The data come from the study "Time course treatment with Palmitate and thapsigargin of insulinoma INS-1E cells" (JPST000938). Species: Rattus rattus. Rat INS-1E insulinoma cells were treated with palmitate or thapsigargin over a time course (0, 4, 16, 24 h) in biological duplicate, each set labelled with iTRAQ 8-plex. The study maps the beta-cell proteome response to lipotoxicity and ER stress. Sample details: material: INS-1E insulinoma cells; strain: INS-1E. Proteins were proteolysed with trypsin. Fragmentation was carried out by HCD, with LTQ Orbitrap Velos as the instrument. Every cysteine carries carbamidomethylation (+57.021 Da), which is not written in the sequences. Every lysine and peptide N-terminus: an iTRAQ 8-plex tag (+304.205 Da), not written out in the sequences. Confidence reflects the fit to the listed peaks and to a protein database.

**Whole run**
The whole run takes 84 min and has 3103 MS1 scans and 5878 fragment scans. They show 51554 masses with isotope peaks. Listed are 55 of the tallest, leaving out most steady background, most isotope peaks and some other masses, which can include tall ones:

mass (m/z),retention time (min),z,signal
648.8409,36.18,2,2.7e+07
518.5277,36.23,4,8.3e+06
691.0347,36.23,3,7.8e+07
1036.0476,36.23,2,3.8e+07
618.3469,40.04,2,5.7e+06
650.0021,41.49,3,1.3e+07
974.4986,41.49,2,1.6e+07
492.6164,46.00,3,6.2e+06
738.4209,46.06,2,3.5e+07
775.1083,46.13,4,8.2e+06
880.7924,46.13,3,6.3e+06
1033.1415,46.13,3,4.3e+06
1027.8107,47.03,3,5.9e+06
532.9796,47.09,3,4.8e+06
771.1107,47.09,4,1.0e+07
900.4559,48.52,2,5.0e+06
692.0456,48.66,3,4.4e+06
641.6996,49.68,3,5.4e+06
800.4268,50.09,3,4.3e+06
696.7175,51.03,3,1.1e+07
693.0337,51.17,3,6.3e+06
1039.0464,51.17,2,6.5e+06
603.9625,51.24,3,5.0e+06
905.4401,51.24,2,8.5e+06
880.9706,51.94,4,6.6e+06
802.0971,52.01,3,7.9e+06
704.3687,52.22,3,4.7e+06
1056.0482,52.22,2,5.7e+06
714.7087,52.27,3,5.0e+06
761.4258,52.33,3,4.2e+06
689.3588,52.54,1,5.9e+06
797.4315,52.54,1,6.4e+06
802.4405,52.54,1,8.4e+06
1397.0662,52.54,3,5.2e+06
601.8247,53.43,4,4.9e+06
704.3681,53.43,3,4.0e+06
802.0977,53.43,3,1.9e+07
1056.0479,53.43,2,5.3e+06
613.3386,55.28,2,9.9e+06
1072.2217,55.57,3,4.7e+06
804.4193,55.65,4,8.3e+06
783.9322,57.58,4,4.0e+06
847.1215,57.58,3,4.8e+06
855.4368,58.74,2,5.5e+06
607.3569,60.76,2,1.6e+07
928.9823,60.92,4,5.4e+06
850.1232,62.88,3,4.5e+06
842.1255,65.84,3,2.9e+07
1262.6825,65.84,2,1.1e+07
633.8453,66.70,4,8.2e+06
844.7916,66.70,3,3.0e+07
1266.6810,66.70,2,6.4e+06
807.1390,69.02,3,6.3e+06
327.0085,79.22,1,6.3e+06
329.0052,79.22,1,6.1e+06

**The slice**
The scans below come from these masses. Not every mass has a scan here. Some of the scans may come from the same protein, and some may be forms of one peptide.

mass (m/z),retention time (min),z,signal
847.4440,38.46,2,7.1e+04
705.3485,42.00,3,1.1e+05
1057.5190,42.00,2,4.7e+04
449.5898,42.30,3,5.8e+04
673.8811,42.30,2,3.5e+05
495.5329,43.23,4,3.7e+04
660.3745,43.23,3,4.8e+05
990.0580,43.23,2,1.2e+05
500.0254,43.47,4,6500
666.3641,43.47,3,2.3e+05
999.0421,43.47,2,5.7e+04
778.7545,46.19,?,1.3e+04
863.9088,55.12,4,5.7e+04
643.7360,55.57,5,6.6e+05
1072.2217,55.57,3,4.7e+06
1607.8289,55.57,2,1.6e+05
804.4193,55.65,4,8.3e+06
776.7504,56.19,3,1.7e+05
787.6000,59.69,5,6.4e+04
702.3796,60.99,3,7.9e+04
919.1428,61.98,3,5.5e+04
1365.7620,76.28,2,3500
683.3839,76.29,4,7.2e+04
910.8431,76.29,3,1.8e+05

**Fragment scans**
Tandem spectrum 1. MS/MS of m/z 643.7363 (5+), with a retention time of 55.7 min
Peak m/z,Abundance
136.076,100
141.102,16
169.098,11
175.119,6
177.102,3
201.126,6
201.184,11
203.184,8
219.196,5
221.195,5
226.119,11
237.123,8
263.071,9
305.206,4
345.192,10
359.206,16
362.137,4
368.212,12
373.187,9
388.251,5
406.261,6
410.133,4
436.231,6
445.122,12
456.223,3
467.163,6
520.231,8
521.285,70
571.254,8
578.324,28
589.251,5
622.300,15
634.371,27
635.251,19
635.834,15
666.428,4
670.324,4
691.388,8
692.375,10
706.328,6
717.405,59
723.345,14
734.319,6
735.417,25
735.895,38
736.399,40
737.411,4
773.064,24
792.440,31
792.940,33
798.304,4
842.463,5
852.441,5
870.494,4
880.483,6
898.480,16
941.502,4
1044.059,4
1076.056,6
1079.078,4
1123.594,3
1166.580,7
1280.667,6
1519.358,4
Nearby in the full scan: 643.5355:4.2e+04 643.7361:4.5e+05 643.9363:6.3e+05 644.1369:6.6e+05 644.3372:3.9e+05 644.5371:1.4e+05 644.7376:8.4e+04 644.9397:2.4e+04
Proposed sequence: TDITYPAGFM(ox)DVISIDKTGENFR - confident, 99%
Protein: Small ribosomal subunit protein eS4 (Rps4x, P62703, Rattus norvegicus)
Fragment annotation:
imm Y: 136.076
internal-PA-CO: 141.102
internal-PA: 169.098
y1: 175.119
internal-IS: 201.126
internal-PAG: 226.119
internal-M(ox)D: 263.071
internal-M(ox)DV: 362.137
internal-PAGF: 373.187
b1: 406.261
internal-FM(ox)D: 410.133
y3: 436.231
internal-GFM(ox)D: 467.163
b2: 521.285
y7^2+: 578.324
y5: 622.300
b3: 634.371
internal-PAGFM(ox)D: 635.251
y8^2+: 635.834
y9^2+: 692.375
b4-H2O: 717.405
y6: 723.345
b4: 735.417
y10^2+: 735.895
y10^2+ 13C: 736.399
y18^3+: 773.064
y11^2+: 792.440
y11^2+ 13C: 792.940
a5: 870.494
b5-H2O: 880.483
b5: 898.480
b8: 1123.594

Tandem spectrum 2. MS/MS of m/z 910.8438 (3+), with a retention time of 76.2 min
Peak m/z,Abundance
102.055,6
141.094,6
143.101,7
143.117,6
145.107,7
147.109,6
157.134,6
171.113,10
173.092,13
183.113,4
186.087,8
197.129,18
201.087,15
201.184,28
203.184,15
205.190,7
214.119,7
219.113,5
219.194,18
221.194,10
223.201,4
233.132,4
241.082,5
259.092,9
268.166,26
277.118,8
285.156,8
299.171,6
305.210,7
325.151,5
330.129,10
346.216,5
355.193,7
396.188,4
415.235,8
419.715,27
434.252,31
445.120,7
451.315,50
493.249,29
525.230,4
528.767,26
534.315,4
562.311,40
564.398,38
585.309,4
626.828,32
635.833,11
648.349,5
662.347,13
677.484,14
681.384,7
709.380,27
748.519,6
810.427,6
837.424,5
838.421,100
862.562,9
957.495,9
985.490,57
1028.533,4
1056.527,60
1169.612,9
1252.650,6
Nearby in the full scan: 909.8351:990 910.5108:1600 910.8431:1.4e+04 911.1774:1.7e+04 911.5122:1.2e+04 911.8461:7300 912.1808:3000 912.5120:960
Proposed sequence: EQFEFALTAVAEEVNAILK - confident, 99%
Protein: Receptor-type tyrosine-protein phosphatase N2 (Ptprn2, Q63475, Rattus norvegicus)
Fragment annotation:
imm E: 102.055
internal-AV-CO: 143.117
internal-AV: 171.113
internal-TA: 173.092
internal-NA: 186.087
internal-AE: 201.087
internal-VN: 214.119
internal-FA: 219.113
internal-EE-H2O: 241.082
internal-EE: 259.092
internal-FE: 277.118
internal-VNA: 285.156
internal-NAI: 299.171
whole tag: 305.210
internal-AEE: 330.129
b1: 434.252
y1: 451.315
a2: 534.315
b2: 562.311
y2: 564.398
y3: 677.484
a3: 681.384
b3: 709.380
y4: 748.519
a4: 810.427
b4: 838.421
y5: 862.562
a5: 957.495
b5: 985.490
a6: 1028.533
b6: 1056.527
b7: 1169.612
b8-H2O: 1252.650

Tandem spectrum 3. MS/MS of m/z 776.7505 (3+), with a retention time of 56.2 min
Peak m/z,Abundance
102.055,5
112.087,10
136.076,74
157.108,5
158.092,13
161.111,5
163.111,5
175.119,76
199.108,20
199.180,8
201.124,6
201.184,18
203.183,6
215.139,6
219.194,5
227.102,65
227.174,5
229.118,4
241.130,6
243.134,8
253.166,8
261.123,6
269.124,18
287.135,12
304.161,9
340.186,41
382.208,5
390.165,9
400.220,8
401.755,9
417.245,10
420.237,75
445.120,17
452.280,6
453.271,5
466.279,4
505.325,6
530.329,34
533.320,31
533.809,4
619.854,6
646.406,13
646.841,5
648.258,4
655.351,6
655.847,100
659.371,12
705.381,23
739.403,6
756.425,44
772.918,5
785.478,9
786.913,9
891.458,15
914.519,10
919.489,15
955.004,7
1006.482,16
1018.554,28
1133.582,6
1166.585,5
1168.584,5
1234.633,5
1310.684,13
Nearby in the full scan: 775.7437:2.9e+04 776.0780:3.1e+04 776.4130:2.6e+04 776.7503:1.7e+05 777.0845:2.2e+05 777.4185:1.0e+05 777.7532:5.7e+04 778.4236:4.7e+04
Proposed sequence: DIIREYTDVYPEIIER - confident, 99%
Protein: Melanoma-associated antigen D1 (Maged1, Q9ES73, Rattus norvegicus)
Fragment annotation:
imm E: 102.055
imm R-NH3: 112.087
imm Y: 136.076
y1-H2O: 157.108
y1-NH3: 158.092
y1: 175.119
internal-PE-CO: 199.108
internal-II-CO: 199.180
internal-EI-CO: 215.139
internal-PE: 227.102
internal-II: 227.174
internal-EI: 243.134
internal-YP: 261.123
y2-NH3: 287.135
y2: 304.161
internal-PEI: 340.186
internal-YPE: 390.165
y3-NH3: 400.220
b4^2+: 401.755
y3: 417.245
b1: 420.237
internal-PEII: 453.271
b5^2+: 466.279
a2: 505.325
y4: 530.329
b2: 533.320
b3: 646.406
b8-H2O^2+: 646.841
b8^2+: 655.847
y5: 659.371
b9^2+: 705.381
y6-NH3: 739.403
y6: 756.425
b4-NH3: 785.478
b10^2+: 786.913
b5-NH3: 914.519
y7: 919.489
y15^2+: 955.004
y8: 1018.554
y9: 1133.582
y10: 1234.633
b8: 1310.684

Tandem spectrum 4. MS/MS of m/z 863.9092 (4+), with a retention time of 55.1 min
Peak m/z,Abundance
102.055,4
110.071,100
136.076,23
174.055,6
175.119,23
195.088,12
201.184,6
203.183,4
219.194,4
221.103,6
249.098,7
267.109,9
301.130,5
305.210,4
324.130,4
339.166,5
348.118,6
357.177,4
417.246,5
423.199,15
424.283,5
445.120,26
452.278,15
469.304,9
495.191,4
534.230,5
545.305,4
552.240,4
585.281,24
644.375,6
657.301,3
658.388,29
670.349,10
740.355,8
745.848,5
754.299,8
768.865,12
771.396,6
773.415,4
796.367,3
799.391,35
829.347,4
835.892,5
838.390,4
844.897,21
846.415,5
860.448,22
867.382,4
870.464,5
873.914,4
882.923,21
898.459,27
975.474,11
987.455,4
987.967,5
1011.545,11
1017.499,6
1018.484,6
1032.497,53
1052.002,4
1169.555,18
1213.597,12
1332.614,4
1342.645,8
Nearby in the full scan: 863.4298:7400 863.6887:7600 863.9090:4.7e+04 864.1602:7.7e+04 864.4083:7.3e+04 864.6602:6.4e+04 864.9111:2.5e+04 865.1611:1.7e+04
Proposed sequence: FW(diox)EVISDEHGIDPTGTYHGDSDLQLER - fairly confident, 90%
Protein: Tubulin beta-4B chain (Tubb4b, Q6P9T8, Rattus norvegicus)
Fragment annotation:
imm E: 102.055
imm H: 110.071
imm Y: 136.076
y1: 175.119
internal-HG: 195.088
internal-EH-H2O: 249.098
internal-EH: 267.109
internal-YH: 301.130
whole tag: 305.210
internal-EHG: 324.130
internal-W(diox)E: 348.118
internal-DLQ: 357.177
y3: 417.246
internal-HGID: 423.199
a1: 424.283
b1: 452.278
y4: 545.305
y10^2+: 585.281
internal-PTGTYH: 657.301
y5: 658.388
b2: 670.349
b9^2+: 740.355
y13^2+: 745.848
b10^2+: 768.865
a3: 771.396
y6: 773.415
y14^2+: 796.367
b3: 799.391
y15-H2O^2+: 835.892
y15^2+: 844.897
y7: 860.448
a4: 870.464
b12-H2O^2+: 873.914
b12^2+: 882.923
b4: 898.459
y8: 975.474
y18^2+: 987.455
y18^2+ 13C: 987.967
b5: 1011.545
y9: 1032.497
b16-H2O^2+: 1052.002
y10: 1169.555
b7: 1213.597
y11: 1332.614
b8: 1342.645

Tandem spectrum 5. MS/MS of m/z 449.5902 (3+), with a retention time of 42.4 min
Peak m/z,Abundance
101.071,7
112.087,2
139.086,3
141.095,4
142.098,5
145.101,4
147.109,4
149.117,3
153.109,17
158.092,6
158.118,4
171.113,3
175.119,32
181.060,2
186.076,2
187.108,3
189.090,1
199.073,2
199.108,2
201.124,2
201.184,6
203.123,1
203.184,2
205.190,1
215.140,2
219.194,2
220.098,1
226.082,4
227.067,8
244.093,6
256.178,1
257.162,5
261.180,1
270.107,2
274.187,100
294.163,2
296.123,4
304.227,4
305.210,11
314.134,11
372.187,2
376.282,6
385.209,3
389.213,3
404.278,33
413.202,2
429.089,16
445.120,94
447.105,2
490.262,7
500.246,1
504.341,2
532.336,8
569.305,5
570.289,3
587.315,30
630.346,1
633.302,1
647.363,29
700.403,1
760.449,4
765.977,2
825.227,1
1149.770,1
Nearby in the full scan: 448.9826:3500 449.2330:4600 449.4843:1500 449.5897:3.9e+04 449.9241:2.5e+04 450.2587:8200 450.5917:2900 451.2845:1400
Proposed sequence: VQDLPTDVR - confident, 99%
Protein: Peroxisomal ATPase PEX6 (Pex6, P54777, Rattus norvegicus)
Fragment annotation:
imm Q: 101.071
imm R-NH3: 112.087
y1-NH3: 158.092
internal-PT-CO: 171.113
y1: 175.119
internal-PT: 199.108
internal-QD: 244.093
y2-H2O: 256.178
y2-NH3: 257.162
y2: 274.187
y5^2+: 294.163
internal-PTD-H2O: 296.123
whole tag: 305.210
internal-PTD: 314.134
y3-NH3: 372.187
a1: 376.282
y3: 389.213
b1: 404.278
internal-PTDV: 413.202
y4: 490.262
a2: 504.341
b2: 532.336
y5-H2O: 569.305
y5-NH3: 570.289
y5: 587.315
b3-NH3: 630.346
b3: 647.363
y6: 700.403
b4: 760.449

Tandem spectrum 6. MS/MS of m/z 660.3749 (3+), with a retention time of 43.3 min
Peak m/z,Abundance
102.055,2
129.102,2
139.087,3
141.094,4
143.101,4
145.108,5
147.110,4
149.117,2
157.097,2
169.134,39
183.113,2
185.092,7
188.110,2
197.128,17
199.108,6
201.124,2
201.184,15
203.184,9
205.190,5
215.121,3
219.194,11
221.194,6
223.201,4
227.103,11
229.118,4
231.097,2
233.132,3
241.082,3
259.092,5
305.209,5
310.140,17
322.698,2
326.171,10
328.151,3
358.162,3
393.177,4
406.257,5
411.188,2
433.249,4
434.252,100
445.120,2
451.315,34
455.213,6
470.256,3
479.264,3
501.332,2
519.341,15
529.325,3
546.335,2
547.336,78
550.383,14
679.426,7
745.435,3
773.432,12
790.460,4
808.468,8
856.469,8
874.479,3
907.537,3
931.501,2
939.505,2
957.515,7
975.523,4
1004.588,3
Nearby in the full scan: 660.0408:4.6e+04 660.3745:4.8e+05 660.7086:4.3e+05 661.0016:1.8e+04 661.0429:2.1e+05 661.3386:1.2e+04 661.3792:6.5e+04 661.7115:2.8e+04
Proposed sequence: EIPETTPVEEVK - confident, 99%
Protein: La ribonucleoprotein 4 (Larp4, A0A8I6ABX4, Rattus norvegicus)
Fragment annotation:
imm E: 102.055
internal-PV-CO: 169.134
internal-PV: 197.128
internal-TP: 199.108
internal-VE-CO: 201.124
internal-PE: 227.103
internal-VE: 229.118
internal-ET: 231.097
internal-EE-H2O: 241.082
internal-EE: 259.092
whole tag: 305.209
internal-PET-H2O: 310.140
internal-PVE: 326.171
internal-PET: 328.151
internal-VEE: 358.162
a1: 406.257
b1: 434.252
y1: 451.315
internal-PVEE: 455.213
a2: 519.341
b2-H2O: 529.325
b2: 547.336
y2: 550.383
y3: 679.426
a4: 745.435
b4: 773.432
y4-H2O: 790.460
y4: 808.468
b5-H2O: 856.469
b5: 874.479
y5: 907.537
b6-H2O: 957.515
b6: 975.523
y6: 1004.588

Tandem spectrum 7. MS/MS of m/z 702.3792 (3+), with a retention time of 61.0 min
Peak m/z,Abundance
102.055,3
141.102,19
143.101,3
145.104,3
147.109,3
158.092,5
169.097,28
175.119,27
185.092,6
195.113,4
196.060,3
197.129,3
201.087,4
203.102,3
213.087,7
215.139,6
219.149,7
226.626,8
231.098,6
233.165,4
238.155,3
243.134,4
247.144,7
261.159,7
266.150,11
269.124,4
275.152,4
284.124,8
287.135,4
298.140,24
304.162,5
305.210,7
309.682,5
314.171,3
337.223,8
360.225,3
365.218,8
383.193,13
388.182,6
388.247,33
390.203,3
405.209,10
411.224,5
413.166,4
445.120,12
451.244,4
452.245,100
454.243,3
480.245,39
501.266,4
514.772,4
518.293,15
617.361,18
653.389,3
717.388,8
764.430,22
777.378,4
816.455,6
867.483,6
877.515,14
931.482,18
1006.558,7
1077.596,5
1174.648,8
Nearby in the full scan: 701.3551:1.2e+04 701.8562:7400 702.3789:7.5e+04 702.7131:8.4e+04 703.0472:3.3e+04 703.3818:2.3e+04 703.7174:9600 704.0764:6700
Proposed sequence: M(ox)PPAVDPAELFVLTER - confident, 99%
Protein: Small ribosomal subunit protein mS26 (Mrps26, Q9EPJ3, Rattus norvegicus)
Fragment annotation:
imm E: 102.055
internal-PA-CO: 141.102
y1-NH3: 158.092
internal-PA: 169.097
y1: 175.119
internal-DP-CO: 185.092
internal-PP: 195.113
internal-LT-H2O: 197.129
internal-AE: 201.087
internal-TE-CO: 203.102
internal-DP: 213.087
internal-LT: 215.139
internal-FV-CO: 219.149
internal-TE: 231.098
internal-LF-CO: 233.165
internal-EL: 243.134
internal-FV: 247.144
internal-LF: 261.159
internal-PPA: 266.150
internal-DPA: 284.124
y2-NH3: 287.135
internal-PAE: 298.140
y2: 304.162
whole tag: 305.210
internal-AEL: 314.171
internal-LFV: 360.225
internal-PPAV: 365.218
internal-PAVD: 383.193
y3-NH3: 388.182
internal-ELF: 390.203
y3: 405.209
internal-PAEL: 411.224
internal-DPAE: 413.166
b1: 452.245
internal-PPAVD: 480.245
y4-NH3: 501.266
y4: 518.293
y5: 617.361
b4-CH4SO: 653.389
b4: 717.388
y6: 764.430
b5: 816.455
b6-CH4SO: 867.483
y7: 877.515
b6: 931.482
y8: 1006.558
y9: 1077.596
y10: 1174.648

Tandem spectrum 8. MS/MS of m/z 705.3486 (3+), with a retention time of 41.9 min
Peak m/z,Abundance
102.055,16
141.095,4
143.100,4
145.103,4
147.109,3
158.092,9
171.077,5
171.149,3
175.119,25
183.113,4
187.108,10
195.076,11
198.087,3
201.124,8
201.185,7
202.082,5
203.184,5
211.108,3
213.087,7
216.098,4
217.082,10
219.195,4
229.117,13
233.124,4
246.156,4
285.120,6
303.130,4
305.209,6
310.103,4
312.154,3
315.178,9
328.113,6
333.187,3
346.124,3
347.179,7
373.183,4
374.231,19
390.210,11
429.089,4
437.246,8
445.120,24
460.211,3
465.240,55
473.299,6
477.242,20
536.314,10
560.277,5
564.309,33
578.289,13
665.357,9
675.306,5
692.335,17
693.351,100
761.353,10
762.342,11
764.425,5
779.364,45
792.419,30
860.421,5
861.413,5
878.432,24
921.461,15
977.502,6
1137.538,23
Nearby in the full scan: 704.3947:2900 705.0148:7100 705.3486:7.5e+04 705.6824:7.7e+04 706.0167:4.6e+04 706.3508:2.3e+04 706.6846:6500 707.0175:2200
Proposed sequence: CVEVETDVVSNTSGSAR - confident, 99%
Protein: Ribosomal RNA-processing protein 42 (Exosc7, A0ABK0M8G9, Rattus norvegicus)
Fragment annotation:
imm E: 102.055
y1-NH3: 158.092
y1: 175.119
internal-VS: 187.108
internal-NT-H2O: 198.087
internal-VE-CO: 201.124
internal-SN: 202.082
internal-VE-H2O: 211.108
internal-NT: 216.098
internal-TD: 217.082
internal-VE: 229.117
y2: 246.156
internal-SNT-H2O: 285.120
internal-SNT: 303.130
whole tag: 305.209
y3-H2O: 315.178
internal-ETD-H2O: 328.113
y3: 333.187
internal-ETD: 346.124
y4-NH3: 373.183
y4: 390.210
a1: 437.246
y5-NH3: 460.211
b1: 465.240
y5: 477.242
a2: 536.314
y6-H2O: 560.277
b2: 564.309
y6: 578.289
a3: 665.357
y7-NH3: 675.306
y7: 692.335
b3: 693.351
y8-H2O: 761.353
y8-NH3: 762.342
a4: 764.425
y8: 779.364
b4: 792.419
y9-H2O: 860.421
y9-NH3: 861.413
y9: 878.432
b5: 921.461
y10: 977.502
b7: 1137.538

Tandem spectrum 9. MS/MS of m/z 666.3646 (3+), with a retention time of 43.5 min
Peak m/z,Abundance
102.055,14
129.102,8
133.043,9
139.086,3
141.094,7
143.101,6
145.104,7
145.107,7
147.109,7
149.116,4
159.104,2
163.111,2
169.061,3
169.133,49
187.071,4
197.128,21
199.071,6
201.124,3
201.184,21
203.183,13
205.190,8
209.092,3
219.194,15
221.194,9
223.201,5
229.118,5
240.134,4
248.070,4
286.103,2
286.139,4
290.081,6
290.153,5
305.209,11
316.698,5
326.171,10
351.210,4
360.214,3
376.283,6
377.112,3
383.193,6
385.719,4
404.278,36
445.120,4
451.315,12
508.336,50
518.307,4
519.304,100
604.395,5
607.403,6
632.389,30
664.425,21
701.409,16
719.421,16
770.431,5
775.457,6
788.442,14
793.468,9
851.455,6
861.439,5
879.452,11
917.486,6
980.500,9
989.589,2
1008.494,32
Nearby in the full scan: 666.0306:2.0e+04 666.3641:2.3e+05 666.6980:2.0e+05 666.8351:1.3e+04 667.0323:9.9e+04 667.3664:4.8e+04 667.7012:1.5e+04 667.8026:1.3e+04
Proposed sequence: VDISCEPVEGVGK - confident, 99%
Protein: TP53-binding protein 1 (Tp53bp1, F1M842, Rattus norvegicus)
Fragment annotation:
imm E: 102.055
imm C(cam): 133.043
internal-EG-H2O: 169.061
internal-PV-CO: 169.133
internal-EG: 187.071
internal-PV: 197.128
internal-IS: 201.124
internal-DI: 229.118
internal-SC: 248.070
internal-VEG: 286.139
internal-CE: 290.081
whole tag: 305.209
internal-EPV: 326.171
a1: 376.283
internal-SCE: 377.112
internal-PVEG: 383.193
b1: 404.278
y1: 451.315
y2: 508.336
b2: 519.304
a3: 604.395
y3: 607.403
b3: 632.389
y4: 664.425
b4-H2O: 701.409
b4: 719.421
y5-H2O: 775.457
y5: 793.468
a5: 851.455
b5-H2O: 861.439
b5: 879.452
a6: 980.500
y7: 989.589
b6: 1008.494

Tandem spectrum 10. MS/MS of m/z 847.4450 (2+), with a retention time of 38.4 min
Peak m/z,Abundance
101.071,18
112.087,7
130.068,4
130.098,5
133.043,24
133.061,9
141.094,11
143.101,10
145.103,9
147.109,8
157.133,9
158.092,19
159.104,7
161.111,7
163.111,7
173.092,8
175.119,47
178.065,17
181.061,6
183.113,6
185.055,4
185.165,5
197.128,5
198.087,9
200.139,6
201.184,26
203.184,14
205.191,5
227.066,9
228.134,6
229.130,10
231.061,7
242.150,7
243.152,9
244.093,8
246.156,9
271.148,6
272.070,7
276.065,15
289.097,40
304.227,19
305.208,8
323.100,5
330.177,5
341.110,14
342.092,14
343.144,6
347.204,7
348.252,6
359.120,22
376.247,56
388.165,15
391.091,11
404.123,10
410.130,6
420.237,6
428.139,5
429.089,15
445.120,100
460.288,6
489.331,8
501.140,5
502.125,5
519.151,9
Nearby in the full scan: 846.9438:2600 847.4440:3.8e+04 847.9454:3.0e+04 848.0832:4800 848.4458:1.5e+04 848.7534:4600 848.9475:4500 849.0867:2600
Proposed sequence: AIQDDCQVITAR - confident, 99%
Protein: Vacuolar protein sorting-associated protein 51 homolog (Vps51, A6HZC7, Rattus norvegicus)
Fragment annotation:
imm Q: 101.071
imm R-NH3: 112.087
imm C(cam): 133.043
y1-NH3: 158.092
y1: 175.119
y2-NH3: 229.130
y2: 246.156
whole tag: 305.208
y3-NH3: 330.177
y3: 347.204
a1: 348.252
internal-QDD: 359.120
b1: 376.247
internal-CQV: 388.165
internal-DDC: 391.091
internal-DCQ: 404.123
y4: 460.288
b2: 489.331
internal-QDDC: 519.151

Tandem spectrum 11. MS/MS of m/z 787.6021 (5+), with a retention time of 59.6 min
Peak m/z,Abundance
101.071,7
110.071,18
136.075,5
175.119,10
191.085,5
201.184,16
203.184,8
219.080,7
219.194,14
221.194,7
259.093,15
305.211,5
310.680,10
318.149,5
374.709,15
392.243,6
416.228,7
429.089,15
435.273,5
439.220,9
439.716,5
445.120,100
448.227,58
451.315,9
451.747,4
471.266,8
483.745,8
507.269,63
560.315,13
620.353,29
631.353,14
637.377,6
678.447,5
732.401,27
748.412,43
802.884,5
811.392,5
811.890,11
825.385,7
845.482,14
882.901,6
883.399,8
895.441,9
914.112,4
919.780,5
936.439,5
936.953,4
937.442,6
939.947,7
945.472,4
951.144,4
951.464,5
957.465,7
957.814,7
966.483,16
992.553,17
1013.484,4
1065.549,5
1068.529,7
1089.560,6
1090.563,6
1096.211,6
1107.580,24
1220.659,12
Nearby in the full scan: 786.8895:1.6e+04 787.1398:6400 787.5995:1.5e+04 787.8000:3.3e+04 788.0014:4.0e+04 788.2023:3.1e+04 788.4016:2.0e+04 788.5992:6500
Proposed sequence: SDLQM(ox)AVLSFEKDDDSNGHIDFITAASNLR - confident, 99%
Protein: Ubiquitin-like modifier activating enzyme 6 (Uba6, A0ABK0LTY5, Rattus norvegicus)
Fragment annotation:
imm Q: 101.071
imm H: 110.071
y1: 175.119
internal-M(ox)A-CO: 191.085
internal-M(ox)A: 219.080
whole tag: 305.211
internal-M(ox)AV: 318.149
b1: 392.243
y4-H2O: 471.266
b2: 507.269
y5: 560.315
b3: 620.353
y6: 631.353
y7: 732.401
b4: 748.412
y8: 845.482
b5: 895.441
b6: 966.483
y9: 992.553
b7: 1065.549
y10-H2O: 1089.560
y10-NH3: 1090.563
y10: 1107.580
y11: 1220.659

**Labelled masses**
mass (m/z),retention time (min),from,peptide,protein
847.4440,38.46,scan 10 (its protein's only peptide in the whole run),AIQDDCQVITAR,Vps51 (rests on one peptide)
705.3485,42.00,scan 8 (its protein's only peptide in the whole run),CVEVETDVVSNTSGSAR,Exosc7 (rests on one peptide)
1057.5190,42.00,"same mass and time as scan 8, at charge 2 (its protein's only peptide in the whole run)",CVEVETDVVSNTSGSAR,Exosc7 (rests on one peptide)
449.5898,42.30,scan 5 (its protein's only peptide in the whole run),VQDLPTDVR,Pex6 (rests on one peptide)
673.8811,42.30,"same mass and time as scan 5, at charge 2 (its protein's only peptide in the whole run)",VQDLPTDVR,Pex6 (rests on one peptide)
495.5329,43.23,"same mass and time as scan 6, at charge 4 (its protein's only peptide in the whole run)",EIPETTPVEEVK,Larp4 (rests on one peptide)
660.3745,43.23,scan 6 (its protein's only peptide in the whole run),EIPETTPVEEVK,Larp4 (rests on one peptide)
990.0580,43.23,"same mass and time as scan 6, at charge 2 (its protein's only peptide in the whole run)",EIPETTPVEEVK,Larp4 (rests on one peptide)
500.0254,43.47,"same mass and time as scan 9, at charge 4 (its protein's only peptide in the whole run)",VDISCEPVEGVGK,Tp53bp1 (rests on one peptide)
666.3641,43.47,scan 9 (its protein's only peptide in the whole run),VDISCEPVEGVGK,Tp53bp1 (rests on one peptide)
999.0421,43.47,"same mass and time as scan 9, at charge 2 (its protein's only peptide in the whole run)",VDISCEPVEGVGK,Tp53bp1 (rests on one peptide)
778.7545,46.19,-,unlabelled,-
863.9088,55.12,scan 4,FW(diox)EVISDEHGIDPTGTYHGDSDLQLER,Tubb4b
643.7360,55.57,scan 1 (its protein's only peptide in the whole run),TDITYPAGFM(ox)DVISIDKTGENFR,Rps4x (rests on one peptide)
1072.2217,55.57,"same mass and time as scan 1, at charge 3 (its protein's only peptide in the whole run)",TDITYPAGFM(ox)DVISIDKTGENFR,Rps4x (rests on one peptide)
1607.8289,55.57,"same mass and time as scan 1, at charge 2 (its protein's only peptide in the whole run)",TDITYPAGFM(ox)DVISIDKTGENFR,Rps4x (rests on one peptide)
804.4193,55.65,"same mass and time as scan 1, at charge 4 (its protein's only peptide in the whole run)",TDITYPAGFM(ox)DVISIDKTGENFR,Rps4x (rests on one peptide)
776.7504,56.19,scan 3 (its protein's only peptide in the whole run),DIIREYTDVYPEIIER,Maged1 (rests on one peptide)
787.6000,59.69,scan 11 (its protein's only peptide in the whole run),SDLQM(ox)AVLSFEKDDDSNGHIDFITAASNLR,Uba6 (rests on one peptide)
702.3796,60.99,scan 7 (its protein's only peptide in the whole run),M(ox)PPAVDPAELFVLTER,Mrps26 (rests on one peptide)
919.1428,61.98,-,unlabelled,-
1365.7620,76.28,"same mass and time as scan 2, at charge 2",EQFEFALTAVAEEVNAILK,Ptprn2
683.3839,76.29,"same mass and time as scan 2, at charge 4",EQFEFALTAVAEEVNAILK,Ptprn2
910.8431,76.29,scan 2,EQFEFALTAVAEEVNAILK,Ptprn2